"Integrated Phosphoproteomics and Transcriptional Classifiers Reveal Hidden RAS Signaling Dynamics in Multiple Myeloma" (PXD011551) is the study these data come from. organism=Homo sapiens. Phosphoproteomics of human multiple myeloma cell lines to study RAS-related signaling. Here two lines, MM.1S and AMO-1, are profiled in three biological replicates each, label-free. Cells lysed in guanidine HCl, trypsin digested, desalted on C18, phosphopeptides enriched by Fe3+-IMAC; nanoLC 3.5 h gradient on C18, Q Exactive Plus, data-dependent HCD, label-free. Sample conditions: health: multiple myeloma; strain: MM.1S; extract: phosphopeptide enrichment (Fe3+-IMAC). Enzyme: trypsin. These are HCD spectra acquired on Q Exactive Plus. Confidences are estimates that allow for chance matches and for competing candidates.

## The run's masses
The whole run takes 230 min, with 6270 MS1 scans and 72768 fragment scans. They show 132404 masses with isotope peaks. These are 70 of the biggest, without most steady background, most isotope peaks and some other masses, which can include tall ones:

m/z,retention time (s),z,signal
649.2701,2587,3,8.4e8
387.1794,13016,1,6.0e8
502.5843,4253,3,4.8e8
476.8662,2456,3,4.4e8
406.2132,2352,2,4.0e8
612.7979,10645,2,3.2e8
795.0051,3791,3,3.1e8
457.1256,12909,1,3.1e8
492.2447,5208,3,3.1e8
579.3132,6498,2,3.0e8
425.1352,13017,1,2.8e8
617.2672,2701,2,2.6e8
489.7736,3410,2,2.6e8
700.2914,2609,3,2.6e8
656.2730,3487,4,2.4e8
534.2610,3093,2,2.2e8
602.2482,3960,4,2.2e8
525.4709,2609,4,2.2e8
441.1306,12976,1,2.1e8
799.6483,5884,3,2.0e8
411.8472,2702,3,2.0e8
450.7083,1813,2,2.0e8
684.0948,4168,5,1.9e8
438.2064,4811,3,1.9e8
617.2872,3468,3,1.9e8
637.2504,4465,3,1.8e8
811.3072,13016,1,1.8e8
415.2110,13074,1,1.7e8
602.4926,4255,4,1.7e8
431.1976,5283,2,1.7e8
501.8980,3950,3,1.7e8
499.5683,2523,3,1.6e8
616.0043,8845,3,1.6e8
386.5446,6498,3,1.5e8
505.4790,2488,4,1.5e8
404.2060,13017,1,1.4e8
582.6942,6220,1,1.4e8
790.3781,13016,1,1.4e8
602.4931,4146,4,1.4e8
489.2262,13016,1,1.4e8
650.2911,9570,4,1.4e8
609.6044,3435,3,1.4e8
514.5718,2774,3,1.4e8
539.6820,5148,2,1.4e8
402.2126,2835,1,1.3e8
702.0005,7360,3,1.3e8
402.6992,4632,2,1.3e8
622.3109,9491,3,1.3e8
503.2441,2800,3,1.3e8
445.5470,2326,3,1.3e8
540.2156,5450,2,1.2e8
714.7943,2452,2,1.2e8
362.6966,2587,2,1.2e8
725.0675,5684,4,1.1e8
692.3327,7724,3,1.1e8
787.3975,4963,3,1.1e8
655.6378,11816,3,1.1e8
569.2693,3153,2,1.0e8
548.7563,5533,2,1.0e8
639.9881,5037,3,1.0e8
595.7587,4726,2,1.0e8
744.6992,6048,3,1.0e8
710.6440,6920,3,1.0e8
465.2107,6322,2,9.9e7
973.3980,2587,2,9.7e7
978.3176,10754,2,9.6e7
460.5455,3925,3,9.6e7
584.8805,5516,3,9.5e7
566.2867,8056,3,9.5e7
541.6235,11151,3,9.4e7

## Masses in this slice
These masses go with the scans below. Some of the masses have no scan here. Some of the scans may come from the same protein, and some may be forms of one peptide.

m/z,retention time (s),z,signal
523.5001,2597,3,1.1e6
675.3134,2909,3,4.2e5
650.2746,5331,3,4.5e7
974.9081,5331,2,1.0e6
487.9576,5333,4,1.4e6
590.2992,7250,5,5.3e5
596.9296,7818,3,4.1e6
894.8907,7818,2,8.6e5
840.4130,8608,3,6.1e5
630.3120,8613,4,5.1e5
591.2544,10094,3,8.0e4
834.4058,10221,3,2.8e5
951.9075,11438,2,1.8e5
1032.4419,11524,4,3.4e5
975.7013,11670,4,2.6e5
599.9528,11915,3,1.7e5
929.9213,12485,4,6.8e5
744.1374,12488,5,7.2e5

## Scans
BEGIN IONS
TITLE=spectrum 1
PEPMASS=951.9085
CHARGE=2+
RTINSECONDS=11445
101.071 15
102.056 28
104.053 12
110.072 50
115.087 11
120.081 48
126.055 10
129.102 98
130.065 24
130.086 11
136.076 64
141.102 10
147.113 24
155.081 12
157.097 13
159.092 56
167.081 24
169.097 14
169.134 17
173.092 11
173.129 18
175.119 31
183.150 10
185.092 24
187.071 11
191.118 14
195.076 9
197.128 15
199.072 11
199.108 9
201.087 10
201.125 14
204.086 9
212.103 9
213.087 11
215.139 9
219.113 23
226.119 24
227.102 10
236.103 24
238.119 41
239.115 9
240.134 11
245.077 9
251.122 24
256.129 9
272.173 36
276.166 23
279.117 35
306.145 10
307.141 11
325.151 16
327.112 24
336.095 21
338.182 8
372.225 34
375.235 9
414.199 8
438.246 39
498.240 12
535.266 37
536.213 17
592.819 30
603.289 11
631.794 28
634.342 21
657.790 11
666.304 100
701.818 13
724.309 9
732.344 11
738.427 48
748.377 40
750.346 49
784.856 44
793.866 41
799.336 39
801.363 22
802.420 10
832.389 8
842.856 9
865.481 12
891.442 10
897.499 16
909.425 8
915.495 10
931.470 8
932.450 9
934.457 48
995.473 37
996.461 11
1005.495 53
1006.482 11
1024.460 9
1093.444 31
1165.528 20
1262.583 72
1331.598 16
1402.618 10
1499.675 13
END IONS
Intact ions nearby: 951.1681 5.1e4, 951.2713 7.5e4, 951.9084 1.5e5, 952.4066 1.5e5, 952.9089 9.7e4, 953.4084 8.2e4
Interpretation: AFSPAS(ph)PC(cam)AWNVC(cam)VTR (very high, 99%)
From: Isoform 2 of Serine/threonine-protein phosphatase 6 regulatory subunit 2 (PPP6R2, O75170-2) (or a close relative)
What each peak is: y1 at 175.119, y2 at 276.166, y3 at 375.235, y4 at 535.266, y6 at 748.377, y7 at 934.457, y8 at 1005.495, y9 at 1165.528, y10 at 1262.583, y10 2+ at 631.794, y13 2+ at 799.336, y14 2+ at 842.856, b2 at 219.113, b3 at 306.145, y11-H3PO4 at 1331.598, y11-H3PO4 2+ at 666.304, y12-H3PO4 2+ at 701.818, y13-H3PO4 2+ at 750.346, y14-H3PO4 2+ at 793.866, a2 at 191.118, internal-SPA-H2O at 238.119, internal-SPA at 256.129, internal-PAS(ph) at 336.095, imm(F) at 120.081, imm(W) at 159.092

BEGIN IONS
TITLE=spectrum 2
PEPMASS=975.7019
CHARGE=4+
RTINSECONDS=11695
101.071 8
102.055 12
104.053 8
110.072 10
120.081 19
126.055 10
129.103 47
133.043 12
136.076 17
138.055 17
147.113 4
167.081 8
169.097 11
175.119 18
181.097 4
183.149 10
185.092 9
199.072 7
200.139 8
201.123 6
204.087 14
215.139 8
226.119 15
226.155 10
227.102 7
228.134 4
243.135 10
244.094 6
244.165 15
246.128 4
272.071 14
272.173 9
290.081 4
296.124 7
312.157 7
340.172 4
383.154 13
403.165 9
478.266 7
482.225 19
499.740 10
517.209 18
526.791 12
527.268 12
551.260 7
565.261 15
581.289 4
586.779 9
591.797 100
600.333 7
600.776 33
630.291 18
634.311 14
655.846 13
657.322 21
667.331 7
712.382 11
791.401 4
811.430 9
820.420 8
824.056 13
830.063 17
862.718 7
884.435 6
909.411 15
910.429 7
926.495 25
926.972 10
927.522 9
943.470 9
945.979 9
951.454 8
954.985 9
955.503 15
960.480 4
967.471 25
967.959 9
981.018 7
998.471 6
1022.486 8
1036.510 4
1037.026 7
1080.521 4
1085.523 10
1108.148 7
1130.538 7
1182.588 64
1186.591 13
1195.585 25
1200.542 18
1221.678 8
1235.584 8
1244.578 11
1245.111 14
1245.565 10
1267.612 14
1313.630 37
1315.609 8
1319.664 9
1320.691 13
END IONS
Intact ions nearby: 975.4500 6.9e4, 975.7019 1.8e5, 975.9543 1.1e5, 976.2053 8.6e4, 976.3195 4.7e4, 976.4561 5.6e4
Interpretation: KHNLFEDNMALPSES(ph)VS(ph)SLTDLKPPTGSNQASPAR as its M+1 isotope (very low, 20%) / KHNLFEDNMALPSES(ph)VSS(ph)LTDLKPPTGSNQASPAR as its M+1 isotope (very low, 20%) / KHNLFEDNMALPS(ph)ESVS(ph)SLTDLKPPTGSNQASPAR as its M+1 isotope (very low, 10%) / KHNLFEDNMALPS(ph)ESVSS(ph)LTDLKPPTGSNQASPAR as its M+1 isotope (very low, 10%)
From: Protein Niban 1 (NIBAN1, Q9BZQ8), if the peptide is right
What each peak is, assuming the first: y1 at 175.119, y11 at 1085.523, y12 at 1182.588, y12 2+ at 591.797, y13 2+ at 655.846, y14 2+ at 712.382, y16 2+ at 820.420, y24 3+ at 862.718, b7 at 884.435, b8 at 998.471, b8 2+ at 499.740, b9 2+ at 565.261, b10 at 1200.542, b10 2+ at 600.776, b11 at 1313.630, b11 2+ at 657.322, y16-H2O 2+ at 811.430, y19-H3PO4 2+ at 954.985, y24-H3PO4 2+ at 1244.578, imm(Q) at 101.071, imm(E) at 102.055, imm(M) at 104.053, imm(H) at 110.072, imm(F) at 120.081

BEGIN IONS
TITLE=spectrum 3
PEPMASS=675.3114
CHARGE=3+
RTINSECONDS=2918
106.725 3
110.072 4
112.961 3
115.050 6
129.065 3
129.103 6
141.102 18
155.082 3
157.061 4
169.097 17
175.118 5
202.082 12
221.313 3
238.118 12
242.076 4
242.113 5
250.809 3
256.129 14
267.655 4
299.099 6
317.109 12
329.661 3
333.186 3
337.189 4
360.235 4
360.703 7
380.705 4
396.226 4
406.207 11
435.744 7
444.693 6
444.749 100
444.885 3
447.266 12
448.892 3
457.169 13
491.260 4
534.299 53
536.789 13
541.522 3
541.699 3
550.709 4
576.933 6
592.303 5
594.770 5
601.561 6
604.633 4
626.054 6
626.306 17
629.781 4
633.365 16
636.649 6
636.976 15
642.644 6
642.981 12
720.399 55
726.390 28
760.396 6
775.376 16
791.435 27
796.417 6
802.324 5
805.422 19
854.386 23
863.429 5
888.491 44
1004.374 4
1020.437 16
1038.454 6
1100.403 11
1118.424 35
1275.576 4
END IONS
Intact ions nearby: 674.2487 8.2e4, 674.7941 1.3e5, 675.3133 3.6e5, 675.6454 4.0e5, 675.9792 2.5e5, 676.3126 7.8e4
Interpretation: GGSDGTPRGS(ph)PSPASVSSGRK (very high, 98%)
From: Serine/threonine-protein kinase A-Raf (ARAF, P10398)
What each peak is: y3 at 360.235, y4 at 447.266, y5 at 534.299, y5 2+ at 267.655, y6 at 633.365, y7 at 720.399, y7 2+ at 360.703, y8 at 791.435, y8 2+ at 396.226, y9 at 888.491, y9 2+ at 444.749, y11 2+ at 536.789, y15 2+ at 775.376, b2 at 115.050, b3 at 202.082, b4 at 317.109, y1-H2O at 129.103, y9-H2O 2+ at 435.744, y15-H3PO4 2+ at 726.390, y17-H3PO4 2+ at 805.422, b4-H2O at 299.099, b6-H2O at 457.169, b12-H3PO4 at 1038.454, b12-H2O at 1118.424, precursor-H3PO4 3+ at 642.644, internal-PA-CO at 141.102, internal-PA at 169.097, internal-GTP-H2O at 238.118, internal-GTP at 256.129, precursor-H3PO4 3+ isotope at 642.981

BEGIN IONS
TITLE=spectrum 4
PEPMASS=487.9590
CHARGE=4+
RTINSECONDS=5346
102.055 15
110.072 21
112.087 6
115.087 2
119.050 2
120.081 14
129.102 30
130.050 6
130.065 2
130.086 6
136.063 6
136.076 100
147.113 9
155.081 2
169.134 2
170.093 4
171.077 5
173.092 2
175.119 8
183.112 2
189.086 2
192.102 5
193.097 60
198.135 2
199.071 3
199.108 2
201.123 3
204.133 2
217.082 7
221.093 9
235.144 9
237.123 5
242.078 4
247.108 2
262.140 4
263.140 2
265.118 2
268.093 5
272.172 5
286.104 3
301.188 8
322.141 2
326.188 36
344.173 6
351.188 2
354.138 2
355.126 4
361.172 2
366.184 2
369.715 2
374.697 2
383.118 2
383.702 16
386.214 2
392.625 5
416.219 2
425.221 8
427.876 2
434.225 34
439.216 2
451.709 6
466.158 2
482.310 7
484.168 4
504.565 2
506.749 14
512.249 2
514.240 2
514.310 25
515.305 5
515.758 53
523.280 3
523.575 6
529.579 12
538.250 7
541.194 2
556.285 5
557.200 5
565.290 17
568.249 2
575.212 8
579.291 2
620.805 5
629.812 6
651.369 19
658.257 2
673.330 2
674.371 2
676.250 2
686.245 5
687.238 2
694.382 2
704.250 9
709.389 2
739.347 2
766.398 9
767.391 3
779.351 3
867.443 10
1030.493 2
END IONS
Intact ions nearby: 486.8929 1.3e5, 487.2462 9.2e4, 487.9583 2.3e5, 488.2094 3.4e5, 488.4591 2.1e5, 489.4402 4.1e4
Interpretation: GYTS(ph)DSEVYTDHGRPGK (high, 85%) / GYT(ph)SDSEVYTDHGRPGK (very low, 10%)
From: Golgi-specific brefeldin A-resistance guanine nucleotide exchange factor 1 (GBF1, Q92538)
What each peak is, assuming the first: y1 at 147.113, y2 at 204.133, y3 at 301.188, y5 at 514.310, y6 at 651.369, y6 2+ at 326.188, y7 at 766.398, y7 2+ at 383.702, y8 at 867.443, y8 2+ at 434.225, y9 2+ at 515.758, y9 3+ at 344.173, y10 2+ at 565.290, y11 2+ at 629.812, y12 2+ at 673.330, b2 at 221.093, b3 at 322.141, y1-H2O at 129.102, y1-NH3 at 130.086, y7-H2O 2+ at 374.697, y8-H2O 2+ at 425.221, y9-H2O 2+ at 506.749, y10-H2O 2+ at 556.285, y11-H2O 2+ at 620.805, a2 at 193.097, internal-PG at 155.081, internal-SE-CO at 189.086, internal-SE-H2O at 199.071, internal-SE at 217.082, internal-VY-CO at 235.144, internal-YT-CO at 237.123, internal-YT-H2O at 247.108, internal-VY at 263.140, internal-YT at 265.118, internal-HGR at 351.188, internal-TDH at 354.138, imm(E) at 102.055, imm(H) at 110.072, imm(R-NH3) at 112.087, imm(Y) at 136.076

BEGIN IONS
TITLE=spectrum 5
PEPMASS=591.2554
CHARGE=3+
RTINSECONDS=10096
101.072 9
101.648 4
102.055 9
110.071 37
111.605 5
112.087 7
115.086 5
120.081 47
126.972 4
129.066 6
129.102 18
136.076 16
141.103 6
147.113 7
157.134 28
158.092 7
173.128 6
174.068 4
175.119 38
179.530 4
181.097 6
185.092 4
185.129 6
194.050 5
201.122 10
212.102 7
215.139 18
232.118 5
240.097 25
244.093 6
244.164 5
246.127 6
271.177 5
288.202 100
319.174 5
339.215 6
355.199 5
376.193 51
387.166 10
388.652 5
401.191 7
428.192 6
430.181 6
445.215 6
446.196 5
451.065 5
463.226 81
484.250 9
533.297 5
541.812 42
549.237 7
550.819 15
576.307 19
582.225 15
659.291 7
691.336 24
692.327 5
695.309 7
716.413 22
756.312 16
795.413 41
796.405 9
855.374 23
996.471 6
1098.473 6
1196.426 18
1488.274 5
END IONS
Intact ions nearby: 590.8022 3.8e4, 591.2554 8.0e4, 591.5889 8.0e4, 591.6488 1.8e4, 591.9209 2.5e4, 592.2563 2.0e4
Interpretation: (pyro)-QQFYHS(ph)VQDLSGGSR (very high, 99%)
From: Serine/threonine-protein kinase A-Raf (ARAF, P10398)
What each peak is: y1 at 175.119, y3 at 319.174, y4 at 376.193, y5 at 463.226, y5 2+ at 232.118, y6 at 576.307, y7 at 691.336, b2 at 240.097, b3 at 387.166, b9 at 1196.426, y1-NH3 at 158.092, y5-H2O at 445.215, y5-NH3 at 446.196, y8-H2O 2+ at 401.191, b6-H3PO4 at 756.312, b7-H3PO4 at 855.374, b7-H3PO4 2+ at 428.192, b9-H3PO4 at 1098.473, a2 at 212.102, internal-LS-CO at 173.128, internal-LS at 201.122, internal-QD at 244.093, imm(Q) at 101.072, imm(H) at 110.071, imm(R-NH3) at 112.087, imm(F) at 120.081, imm(Y) at 136.076

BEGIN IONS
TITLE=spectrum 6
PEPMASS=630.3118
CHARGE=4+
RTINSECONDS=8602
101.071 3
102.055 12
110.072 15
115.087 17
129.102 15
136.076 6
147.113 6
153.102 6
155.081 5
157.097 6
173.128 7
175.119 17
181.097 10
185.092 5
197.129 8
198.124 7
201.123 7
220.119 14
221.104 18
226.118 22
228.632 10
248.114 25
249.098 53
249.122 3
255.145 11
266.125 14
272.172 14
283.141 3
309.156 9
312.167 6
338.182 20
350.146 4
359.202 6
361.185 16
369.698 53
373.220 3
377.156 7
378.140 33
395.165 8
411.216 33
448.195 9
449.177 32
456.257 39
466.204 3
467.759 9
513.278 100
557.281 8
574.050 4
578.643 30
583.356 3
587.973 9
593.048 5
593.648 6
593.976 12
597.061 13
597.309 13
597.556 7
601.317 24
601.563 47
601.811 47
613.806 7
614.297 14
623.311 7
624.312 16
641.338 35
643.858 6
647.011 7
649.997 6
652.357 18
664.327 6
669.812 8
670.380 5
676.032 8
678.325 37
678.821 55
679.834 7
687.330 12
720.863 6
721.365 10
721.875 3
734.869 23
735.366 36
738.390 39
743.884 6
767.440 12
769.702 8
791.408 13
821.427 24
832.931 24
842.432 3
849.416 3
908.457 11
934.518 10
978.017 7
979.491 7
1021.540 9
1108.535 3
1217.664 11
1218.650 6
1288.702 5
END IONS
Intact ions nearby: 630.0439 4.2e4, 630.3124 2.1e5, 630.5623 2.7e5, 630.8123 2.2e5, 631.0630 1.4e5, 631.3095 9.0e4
Interpretation: QHEAPS(ph)NRPLNELLTPQGPSPR (moderate, 70%) / QHEAPSNRPLNELLT(ph)PQGPSPR (very low, 25%)
From: Serine/threonine-protein kinase A-Raf (ARAF, P10398)
What each peak is, assuming the first: y1 at 175.119, y2 at 272.172, y3 at 359.202, y4 at 456.257, y4 2+ at 228.632, y5 at 513.278, y6 at 641.338, y7 at 738.390, y7 2+ at 369.698, b2 at 266.125, b3 at 395.165, b4 at 466.204, y2-NH3 at 255.145, y4-NH3 2+ at 220.119, y6-NH3 at 624.312, y6-H2O 2+ at 312.167, y7-NH3 at 721.365, y7-NH3 2+ at 361.185, y8-H2O at 821.427, y8-H2O 2+ at 411.216, y9-H2O at 934.518, y9-H2O 2+ at 467.759, y18-H3PO4 2+ at 978.017, b2-H2O at 248.114, b2-NH3 at 249.098, b3-H2O at 377.156, b3-NH3 at 378.140, b4-H2O at 448.195, b4-NH3 at 449.177, b11-H3PO4 2+ at 613.806, b12-H3PO4 2+ at 678.325, b13-H3PO4 2+ at 734.869, b14-H3PO4 2+ at 791.408, a1 at 101.071, internal-GP at 155.081, internal-PS-CO at 157.097, internal-PS at 185.092, internal-PQ-CO at 198.124, internal-PQ at 226.118, internal-PQG at 283.141, imm(E) at 102.055, imm(H) at 110.072, b12-H3PO4 2+ isotope at 678.821, b13-H3PO4 2+ isotope at 735.366

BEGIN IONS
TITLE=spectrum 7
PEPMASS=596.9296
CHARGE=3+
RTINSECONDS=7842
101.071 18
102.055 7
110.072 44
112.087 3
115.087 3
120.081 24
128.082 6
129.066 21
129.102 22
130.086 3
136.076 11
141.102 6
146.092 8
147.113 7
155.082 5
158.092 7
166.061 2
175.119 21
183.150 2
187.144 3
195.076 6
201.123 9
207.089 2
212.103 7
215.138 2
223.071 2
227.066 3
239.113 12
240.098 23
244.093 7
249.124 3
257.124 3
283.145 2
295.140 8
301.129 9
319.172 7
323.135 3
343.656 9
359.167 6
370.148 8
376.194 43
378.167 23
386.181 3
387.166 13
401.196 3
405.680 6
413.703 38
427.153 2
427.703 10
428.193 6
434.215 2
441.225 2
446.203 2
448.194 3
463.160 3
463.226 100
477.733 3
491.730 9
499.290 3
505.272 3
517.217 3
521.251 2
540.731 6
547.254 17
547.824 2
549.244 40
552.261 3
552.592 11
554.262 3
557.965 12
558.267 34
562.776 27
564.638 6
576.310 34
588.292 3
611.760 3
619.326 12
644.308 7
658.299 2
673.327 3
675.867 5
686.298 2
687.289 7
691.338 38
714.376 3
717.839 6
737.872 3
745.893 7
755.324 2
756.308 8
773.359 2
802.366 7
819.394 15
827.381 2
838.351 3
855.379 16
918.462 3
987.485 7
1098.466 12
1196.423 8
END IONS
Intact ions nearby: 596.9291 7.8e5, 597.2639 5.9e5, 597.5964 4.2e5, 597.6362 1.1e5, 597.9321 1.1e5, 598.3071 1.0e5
Against scan 5, this peptide measures about 17.02 Da heavier. Shared peaks include that scan's y1, y3, y4, y5, y6 and y7. Moved by the same mass: scan 5's b2 to 257.124.
Interpretation: QQFYHS(ph)VQDLSGGSR (very high, 99%)
From: Serine/threonine-protein kinase A-Raf (ARAF, P10398)
What each peak is: y1 at 175.119, y3 at 319.172, y4 at 376.194, y5 at 463.226, y6 at 576.310, y7 at 691.338, y8 at 819.394, y9 at 918.462, y11 2+ at 611.760, b2 at 257.124, y1-NH3 at 158.092, y4-NH3 at 359.167, y5-NH3 at 446.203, y7-H2O at 673.327, y8-NH3 at 802.366, y8-H2O 2+ at 401.196, y10-H3PO4 at 987.485, y11-H3PO4 2+ at 562.776, y12-H3PO4 2+ at 644.308, y13-H3PO4 2+ at 717.839, b2-H2O at 239.113, b2-NH3 at 240.098, b3-H2O at 386.181, b3-NH3 at 387.166, b4-H2O at 549.244, b5-H2O at 686.298, b5-NH3 at 687.289, b5-H2O 2+ at 343.656, b6-H2O 2+ at 427.153, a1 at 101.071, internal-LS at 201.123, internal-QD at 244.093, internal-YH at 301.129, internal-FYH at 448.194, imm(H) at 110.072, imm(R-NH3) at 112.087, imm(F) at 120.081, imm(Y) at 136.076

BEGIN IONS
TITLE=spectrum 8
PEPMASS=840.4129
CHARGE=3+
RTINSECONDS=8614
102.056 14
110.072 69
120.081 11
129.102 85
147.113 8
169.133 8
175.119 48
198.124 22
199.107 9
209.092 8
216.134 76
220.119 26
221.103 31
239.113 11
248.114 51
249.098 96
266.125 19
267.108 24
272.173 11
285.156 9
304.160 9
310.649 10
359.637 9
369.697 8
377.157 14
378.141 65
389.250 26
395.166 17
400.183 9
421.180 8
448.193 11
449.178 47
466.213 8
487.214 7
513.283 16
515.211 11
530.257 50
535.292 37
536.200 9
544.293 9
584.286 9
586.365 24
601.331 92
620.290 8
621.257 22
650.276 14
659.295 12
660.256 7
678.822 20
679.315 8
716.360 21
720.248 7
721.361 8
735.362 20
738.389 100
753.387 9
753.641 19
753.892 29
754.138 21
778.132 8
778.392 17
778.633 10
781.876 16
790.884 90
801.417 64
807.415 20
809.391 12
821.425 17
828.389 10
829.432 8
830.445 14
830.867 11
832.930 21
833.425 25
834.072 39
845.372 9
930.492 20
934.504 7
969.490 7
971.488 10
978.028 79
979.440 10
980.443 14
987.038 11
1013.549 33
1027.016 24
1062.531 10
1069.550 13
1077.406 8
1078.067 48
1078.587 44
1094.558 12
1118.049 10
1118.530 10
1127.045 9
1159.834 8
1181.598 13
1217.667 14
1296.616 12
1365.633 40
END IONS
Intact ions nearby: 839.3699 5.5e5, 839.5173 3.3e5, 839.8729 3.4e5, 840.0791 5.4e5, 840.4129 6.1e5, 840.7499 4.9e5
Interpretation: QHEAPSNRPLNELLT(ph)PQGPSPR as its M+1 isotope (high, 90%)
From: Serine/threonine-protein kinase A-Raf (ARAF, P10398)
What each peak is: y1 at 175.119, y2 at 272.173, y5 at 513.283, y7 at 738.389, y7 2+ at 369.697, y18 2+ at 1027.016, y19 2+ at 1062.531, y20 2+ at 1127.045, b2 at 266.125, b3 at 395.166, y4-NH3 2+ at 220.119, y7-NH3 at 721.361, y8-H3PO4 at 821.425, y9-H3PO4 at 934.504, y14-H2O 2+ at 790.884, y17-H2O 2+ at 969.490, y18-H3PO4 2+ at 978.028, y19-H3PO4 2+ at 1013.549, y20-H3PO4 2+ at 1078.067, y20-H2O 2+ at 1118.049, y20-NH3 2+ at 1118.530, b2-H2O at 248.114, b2-NH3 at 249.098, b3-H2O at 377.157, b3-NH3 at 378.141, b4-H2O at 448.193, b4-NH3 at 449.178, b12-NH3 2+ at 678.822, b13-NH3 2+ at 735.362, precursor-H3PO4 3+ at 807.415, precursor-H2O 3+ at 834.072, internal-HE-CO at 239.113, internal-HE at 267.108, imm(E) at 102.056, imm(H) at 110.072

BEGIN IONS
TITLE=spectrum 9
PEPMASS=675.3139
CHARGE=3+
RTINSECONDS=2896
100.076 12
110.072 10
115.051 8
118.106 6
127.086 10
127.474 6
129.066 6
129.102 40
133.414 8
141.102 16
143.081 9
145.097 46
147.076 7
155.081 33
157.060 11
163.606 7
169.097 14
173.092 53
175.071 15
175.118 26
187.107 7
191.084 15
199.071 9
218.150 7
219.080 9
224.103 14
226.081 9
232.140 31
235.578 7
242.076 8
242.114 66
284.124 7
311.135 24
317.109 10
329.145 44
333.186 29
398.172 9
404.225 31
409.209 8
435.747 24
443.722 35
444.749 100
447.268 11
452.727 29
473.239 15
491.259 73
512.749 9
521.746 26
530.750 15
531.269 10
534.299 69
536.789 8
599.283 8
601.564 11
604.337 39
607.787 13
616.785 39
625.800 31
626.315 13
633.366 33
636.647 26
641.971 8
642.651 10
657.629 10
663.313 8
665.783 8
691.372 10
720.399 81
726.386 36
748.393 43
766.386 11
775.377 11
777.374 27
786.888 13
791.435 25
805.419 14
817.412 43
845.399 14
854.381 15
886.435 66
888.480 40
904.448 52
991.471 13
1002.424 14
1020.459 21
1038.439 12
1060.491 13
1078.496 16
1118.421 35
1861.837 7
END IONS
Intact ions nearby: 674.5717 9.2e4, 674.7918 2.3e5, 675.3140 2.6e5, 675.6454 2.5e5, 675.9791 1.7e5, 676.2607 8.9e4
Same precursor as scan 3 and at about the same time. Shared peaks include that scan's y4, y5, y6, y7, y8, y9 2+, y11 2+ and y15 2+.
Interpretation: GGSDGTPRGS(ph)PSPASVSSGRK (high, 95%)
From: Serine/threonine-protein kinase A-Raf (ARAF, P10398)
What each peak is: y4 at 447.268, y5 at 534.299, y6 at 633.366, y7 at 720.399, y8 at 791.435, y9 2+ at 444.749, y11 2+ at 536.789, y15 2+ at 775.377, b2 at 115.051, b4 at 317.109, y1-H2O at 129.102, y9-H2O 2+ at 435.747, y15-H3PO4 2+ at 726.386, y17-H3PO4 2+ at 805.419, y17-H2O 2+ at 845.399, b10-H3PO4 at 854.381, b12-H2O at 1118.421, precursor-H3PO4 3+ at 642.651

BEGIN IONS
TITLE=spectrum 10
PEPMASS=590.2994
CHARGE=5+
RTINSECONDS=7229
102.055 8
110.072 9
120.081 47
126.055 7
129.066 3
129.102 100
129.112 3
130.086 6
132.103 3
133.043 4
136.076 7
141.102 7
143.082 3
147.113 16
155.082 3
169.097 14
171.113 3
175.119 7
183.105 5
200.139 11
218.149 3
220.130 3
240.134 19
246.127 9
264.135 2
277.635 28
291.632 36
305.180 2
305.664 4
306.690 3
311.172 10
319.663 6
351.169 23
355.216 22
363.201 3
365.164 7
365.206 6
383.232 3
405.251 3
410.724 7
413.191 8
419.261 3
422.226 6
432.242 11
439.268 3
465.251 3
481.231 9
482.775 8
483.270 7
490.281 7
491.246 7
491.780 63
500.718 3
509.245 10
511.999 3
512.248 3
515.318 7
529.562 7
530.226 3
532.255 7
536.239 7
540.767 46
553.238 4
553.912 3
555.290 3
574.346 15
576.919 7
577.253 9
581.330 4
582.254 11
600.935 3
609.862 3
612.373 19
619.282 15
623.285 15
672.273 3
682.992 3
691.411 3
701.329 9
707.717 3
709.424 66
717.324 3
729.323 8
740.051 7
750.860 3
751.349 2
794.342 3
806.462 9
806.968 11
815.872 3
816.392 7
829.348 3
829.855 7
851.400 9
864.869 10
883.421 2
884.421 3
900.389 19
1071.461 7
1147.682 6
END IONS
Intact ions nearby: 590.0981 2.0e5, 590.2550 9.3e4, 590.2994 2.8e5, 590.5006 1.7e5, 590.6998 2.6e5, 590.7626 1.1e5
Interpretation: unassigned

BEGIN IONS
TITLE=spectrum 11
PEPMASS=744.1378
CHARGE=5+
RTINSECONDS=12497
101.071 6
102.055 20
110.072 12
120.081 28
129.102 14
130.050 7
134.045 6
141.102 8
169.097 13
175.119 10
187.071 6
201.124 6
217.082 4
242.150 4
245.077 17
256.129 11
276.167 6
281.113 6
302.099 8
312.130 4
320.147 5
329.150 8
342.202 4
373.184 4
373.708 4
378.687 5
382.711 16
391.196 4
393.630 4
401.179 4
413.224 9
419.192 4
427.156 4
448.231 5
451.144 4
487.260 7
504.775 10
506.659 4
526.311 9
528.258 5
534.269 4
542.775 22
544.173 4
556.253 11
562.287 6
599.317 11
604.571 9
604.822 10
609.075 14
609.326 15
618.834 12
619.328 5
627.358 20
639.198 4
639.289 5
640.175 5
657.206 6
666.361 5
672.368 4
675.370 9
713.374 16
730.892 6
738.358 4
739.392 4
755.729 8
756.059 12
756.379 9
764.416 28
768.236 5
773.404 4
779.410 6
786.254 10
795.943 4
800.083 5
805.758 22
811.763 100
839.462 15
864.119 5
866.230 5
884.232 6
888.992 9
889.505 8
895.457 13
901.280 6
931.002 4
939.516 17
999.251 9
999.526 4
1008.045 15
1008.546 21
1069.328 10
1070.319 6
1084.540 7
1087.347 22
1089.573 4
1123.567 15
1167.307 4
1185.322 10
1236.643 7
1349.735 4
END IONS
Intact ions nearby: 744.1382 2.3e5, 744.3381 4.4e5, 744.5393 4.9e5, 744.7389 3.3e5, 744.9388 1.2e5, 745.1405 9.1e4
Interpretation: GGQS(ph)DDDEDEGVPASYHTVSLQLLDLMHTLHTR (very high, 99%)
From: a variant or close relative of Golgi-specific brefeldin A-resistance guanine nucleotide exchange factor 1 (GBF1, Q92538)
What each peak is: y1 at 175.119, y2 at 276.167, y3 at 413.224, y4 at 526.311, y5 at 627.358, y6 at 764.416, y6 2+ at 382.711, y7 at 895.457, y7 2+ at 448.231, y8 at 1008.546, y8 2+ at 504.775, y9 at 1123.567, y9 2+ at 562.287, y10 at 1236.643, y10 2+ at 618.834, y11 at 1349.735, y11 2+ at 675.370, y12 2+ at 739.392, y13 2+ at 795.943, y14 2+ at 839.462, y15 2+ at 888.992, y16 2+ at 939.516, y17 2+ at 1008.045, y17 3+ at 672.368, y18 2+ at 1089.573, y19 3+ at 755.729, y20 3+ at 779.410, y21 3+ at 811.763, b8 at 884.232, b9 at 999.251, b11 at 1185.322, y6-H2O 2+ at 373.708, y11-H2O 2+ at 666.361, y12-NH3 2+ at 730.892, y16-NH3 2+ at 931.002, y17-NH3 2+ at 999.526, b4-H3PO4 at 312.130, b5-H3PO4 at 427.156, b7-H3PO4 at 657.206, b8-H3PO4 at 786.254, b8-H2O at 866.230, b9-H3PO4 at 901.280, b11-H3PO4 at 1087.347, b11-H2O at 1167.307, internal-PA-CO at 141.102, internal-PA at 169.097, internal-EG at 187.071, internal-TV at 201.124, internal-DE-CO at 217.082, internal-LQ at 242.150, internal-DE at 245.077, internal-PAS at 256.129, internal-DEG at 302.099, internal-LLD at 342.202, internal-PASY at 419.192, internal-PASYH at 556.253, imm(Q) at 101.071, imm(E) at 102.055, imm(H) at 110.072, y19 3+ isotope at 756.059

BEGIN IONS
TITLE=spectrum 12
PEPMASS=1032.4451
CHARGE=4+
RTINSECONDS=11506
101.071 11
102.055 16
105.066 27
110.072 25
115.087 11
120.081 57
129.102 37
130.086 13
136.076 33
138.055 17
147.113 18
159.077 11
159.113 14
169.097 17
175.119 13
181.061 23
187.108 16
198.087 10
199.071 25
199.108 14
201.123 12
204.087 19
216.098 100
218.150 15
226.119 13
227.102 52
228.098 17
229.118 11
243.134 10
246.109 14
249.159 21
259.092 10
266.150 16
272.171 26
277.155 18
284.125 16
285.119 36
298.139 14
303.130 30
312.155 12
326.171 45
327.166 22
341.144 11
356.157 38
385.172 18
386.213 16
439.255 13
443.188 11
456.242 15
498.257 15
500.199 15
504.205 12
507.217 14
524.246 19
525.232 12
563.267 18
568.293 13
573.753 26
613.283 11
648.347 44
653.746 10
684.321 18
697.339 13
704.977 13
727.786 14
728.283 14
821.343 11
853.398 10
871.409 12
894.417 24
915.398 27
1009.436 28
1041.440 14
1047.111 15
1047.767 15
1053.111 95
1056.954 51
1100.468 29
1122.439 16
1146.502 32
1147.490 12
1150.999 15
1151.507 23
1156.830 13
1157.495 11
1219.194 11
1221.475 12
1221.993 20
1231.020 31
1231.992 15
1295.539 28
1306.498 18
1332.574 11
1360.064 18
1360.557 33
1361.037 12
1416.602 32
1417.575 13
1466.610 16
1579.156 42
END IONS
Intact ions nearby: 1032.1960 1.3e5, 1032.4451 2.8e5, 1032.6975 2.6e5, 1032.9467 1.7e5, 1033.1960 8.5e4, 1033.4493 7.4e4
Interpretation: SQSASVES(ph)IPEVLEEC(cam)TSPADHSDSASVHDMDYVNPR as its M+1 isotope (moderate, 75%) / SQSAS(ph)VESIPEVLEEC(cam)TSPADHSDSASVHDMDYVNPR as its M+1 isotope (very low, 20%)
From: Golgi-specific brefeldin A-resistance guanine nucleotide exchange factor 1 (GBF1, Q92538)
What each peak is, assuming the first: y1 at 175.119, y2 at 272.171, y3 at 386.213, y5 at 648.347, y7 at 894.417, y8 at 1009.436, y9 at 1146.502, y9 2+ at 573.753, y11 at 1332.574, y16 2+ at 915.398, y19 2+ at 1056.954, y19 3+ at 704.977, y20 2+ at 1100.468, y21 2+ at 1150.999, y22 2+ at 1231.020, y23 2+ at 1295.539, y24 2+ at 1360.064, y25 2+ at 1416.602, y28 2+ at 1579.156, y28 3+ at 1053.111, b2 at 216.098, b3 at 303.130, y22-H2O 2+ at 1221.993, b2-H2O at 198.087, b2-NH3 at 199.071, b3-H2O at 285.119, b4-H2O at 356.157, b5-H2O at 443.188, b9-H3PO4 at 871.409, internal-SA at 159.077, internal-SV-CO at 159.113, internal-PA at 169.097, internal-SV at 187.108, internal-PE-CO at 199.108, internal-VE-CO at 201.123, internal-PE at 227.102, internal-SAS-H2O at 228.098, internal-VE at 229.118, internal-LE at 243.134, internal-SAS at 246.109, internal-EE at 259.092, internal-PAD at 284.125, internal-PEV at 326.171, internal-IPEV at 439.255, internal-PEVLE at 568.293, internal-PEVLEE at 697.339, imm(Q) at 101.071, imm(E) at 102.055, imm(H) at 110.072, imm(Y) at 136.076, y21 2+ isotope at 1151.507, y24 2+ isotope at 1360.557

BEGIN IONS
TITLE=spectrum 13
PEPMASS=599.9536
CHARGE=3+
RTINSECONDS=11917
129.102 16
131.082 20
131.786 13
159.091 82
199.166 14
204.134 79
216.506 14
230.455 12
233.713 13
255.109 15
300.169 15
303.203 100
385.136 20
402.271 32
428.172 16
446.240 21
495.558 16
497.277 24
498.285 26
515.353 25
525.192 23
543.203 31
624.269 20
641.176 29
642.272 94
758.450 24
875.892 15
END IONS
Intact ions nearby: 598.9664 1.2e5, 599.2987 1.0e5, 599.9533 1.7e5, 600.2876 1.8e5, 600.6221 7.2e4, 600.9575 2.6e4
Interpretation: S(ph)ATDADVVNSGWLVVGK (moderate, 75%) / SAT(ph)DADVVNSGWLVVGK (very low, 20%)
From: Golgi-specific brefeldin A-resistance guanine nucleotide exchange factor 1 (GBF1, Q92538)
What each peak is, assuming the first: y2 at 204.134, y3 at 303.203, y4 at 402.271, y5 at 515.353, y7 at 758.450, b6 at 641.176, y1-H2O at 129.102, b5-H3PO4 at 428.172, b6-H3PO4 at 543.203, b7-H3PO4 at 642.272, internal-WL at 300.169, imm(W) at 159.091

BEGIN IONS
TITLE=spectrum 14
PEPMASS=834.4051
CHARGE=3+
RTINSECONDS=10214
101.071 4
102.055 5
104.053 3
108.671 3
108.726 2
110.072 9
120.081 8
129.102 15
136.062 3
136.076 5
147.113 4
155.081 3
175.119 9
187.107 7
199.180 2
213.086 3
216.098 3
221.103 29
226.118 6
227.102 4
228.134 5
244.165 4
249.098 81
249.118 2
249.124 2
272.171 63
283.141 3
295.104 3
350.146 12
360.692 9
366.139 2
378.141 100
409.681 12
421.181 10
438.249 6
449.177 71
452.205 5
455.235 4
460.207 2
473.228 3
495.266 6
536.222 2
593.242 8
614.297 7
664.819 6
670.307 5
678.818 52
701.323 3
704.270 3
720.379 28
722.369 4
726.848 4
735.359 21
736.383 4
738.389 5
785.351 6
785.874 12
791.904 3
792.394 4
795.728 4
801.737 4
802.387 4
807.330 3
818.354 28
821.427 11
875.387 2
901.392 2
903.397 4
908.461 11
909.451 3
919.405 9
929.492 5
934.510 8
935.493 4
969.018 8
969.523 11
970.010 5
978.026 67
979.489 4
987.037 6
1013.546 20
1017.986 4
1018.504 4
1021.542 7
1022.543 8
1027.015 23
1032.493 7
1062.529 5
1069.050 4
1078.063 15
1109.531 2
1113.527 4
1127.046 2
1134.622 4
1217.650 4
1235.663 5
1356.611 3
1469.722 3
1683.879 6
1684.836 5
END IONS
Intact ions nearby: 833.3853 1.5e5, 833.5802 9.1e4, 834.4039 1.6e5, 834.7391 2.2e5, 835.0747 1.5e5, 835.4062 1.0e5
Interpretation: (pyro)-QHEAPSNRPLNELLTPQGPS(ph)PR (very high, 99%)
From: Serine/threonine-protein kinase A-Raf (ARAF, P10398)
What each peak is: y1 at 175.119, y2 at 272.171, y4 at 536.222, y5 at 593.242, y7 at 818.354, y7 2+ at 409.681, y8 at 919.405, y8 2+ at 460.207, y9 at 1032.493, y18 2+ at 1027.015, y19 2+ at 1062.529, y20 2+ at 1127.046, b2 at 249.098, b3 at 378.141, b4 at 449.177, b8 at 903.397, b8 2+ at 452.205, b10 at 1113.527, b11 2+ at 614.297, b12 at 1356.611, b12 2+ at 678.818, b13 at 1469.722, b13 2+ at 735.359, b14 2+ at 791.904, y4-H3PO4 at 438.249, y5-H3PO4 at 495.266, y6-NH3 at 704.270, y7-H3PO4 at 720.379, y7-H3PO4 2+ at 360.692, y8-H3PO4 at 821.427, y8-H2O at 901.392, y9-H3PO4 at 934.510, y17-H3PO4 2+ at 929.492, y18-H3PO4 2+ at 978.026, y18-NH3 2+ at 1018.504, y19-H3PO4 2+ at 1013.546, y20-H3PO4 2+ at 1078.063, b12-NH3 2+ at 670.307, b13-NH3 2+ at 726.848, a2 at 221.103, a3 at 350.146, a4 at 421.181, precursor-H3PO4 3+ at 801.737, internal-GP at 155.081, internal-PQ at 226.118, internal-LN at 228.134, internal-PQG at 283.141, internal-PSNR at 455.235, imm(Q) at 101.071, imm(E) at 102.055, imm(H) at 110.072

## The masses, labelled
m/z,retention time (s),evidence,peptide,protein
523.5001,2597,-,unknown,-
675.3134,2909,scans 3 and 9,GGSDGTPRGS(ph)PSPASVSSGRK,ARAF
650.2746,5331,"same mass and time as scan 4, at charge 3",GYTS(ph)DSEVYTDHGRPGK (site uncertain),GBF1
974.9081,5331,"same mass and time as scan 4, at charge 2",GYTS(ph)DSEVYTDHGRPGK (site uncertain),GBF1
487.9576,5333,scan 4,GYTS(ph)DSEVYTDHGRPGK (site uncertain),GBF1
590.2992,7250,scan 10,unknown,-
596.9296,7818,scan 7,QQFYHS(ph)VQDLSGGSR,ARAF
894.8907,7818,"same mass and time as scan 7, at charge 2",QQFYHS(ph)VQDLSGGSR,ARAF
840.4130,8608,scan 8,QHEAPSNRPLNELLT(ph)PQGPSPR as its M+1 isotope,ARAF
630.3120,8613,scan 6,QHEAPS(ph)NRPLNELLTPQGPSPR (site uncertain),ARAF
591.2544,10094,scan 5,(pyro)-QQFYHS(ph)VQDLSGGSR,ARAF
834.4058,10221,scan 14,(pyro)-QHEAPSNRPLNELLTPQGPS(ph)PR,ARAF
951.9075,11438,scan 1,AFSPAS(ph)PC(cam)AWNVC(cam)VTR,PPP6R2 (or a close relative)
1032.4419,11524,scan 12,SQSASVES(ph)IPEVLEEC(cam)TSPADHSDSASVHDMDYVNPR as its M+1 isotope (site uncertain),GBF1
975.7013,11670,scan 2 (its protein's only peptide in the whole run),KHNLFEDNMALPSES(ph)VS(ph)SLTDLKPPTGSNQASPAR as its M+1 isotope (only a guess),"NIBAN1, if the peptide is right (rests on one peptide)"
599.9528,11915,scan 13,S(ph)ATDADVVNSGWLVVGK (site uncertain),GBF1
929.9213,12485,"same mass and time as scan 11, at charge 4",GGQS(ph)DDDEDEGVPASYHTVSLQLLDLMHTLHTR,a variant or close relative of GBF1
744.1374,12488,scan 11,GGQS(ph)DDDEDEGVPASYHTVSLQLLDLMHTLHTR,a variant or close relative of GBF1

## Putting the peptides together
- Scans 3, 5, 6, 7, 8, 9 and 14: 3 peptides of Serine/threonine-protein kinase A-Raf (ARAF, P10398). These scans cover residues 152-188 and 248-268 of its 606 residues.
- Scans 4, 11, 12 and 13: 4 peptides of Golgi-specific brefeldin A-resistance guanine nucleotide exchange factor 1 (GBF1, Q92538) or of its close relatives.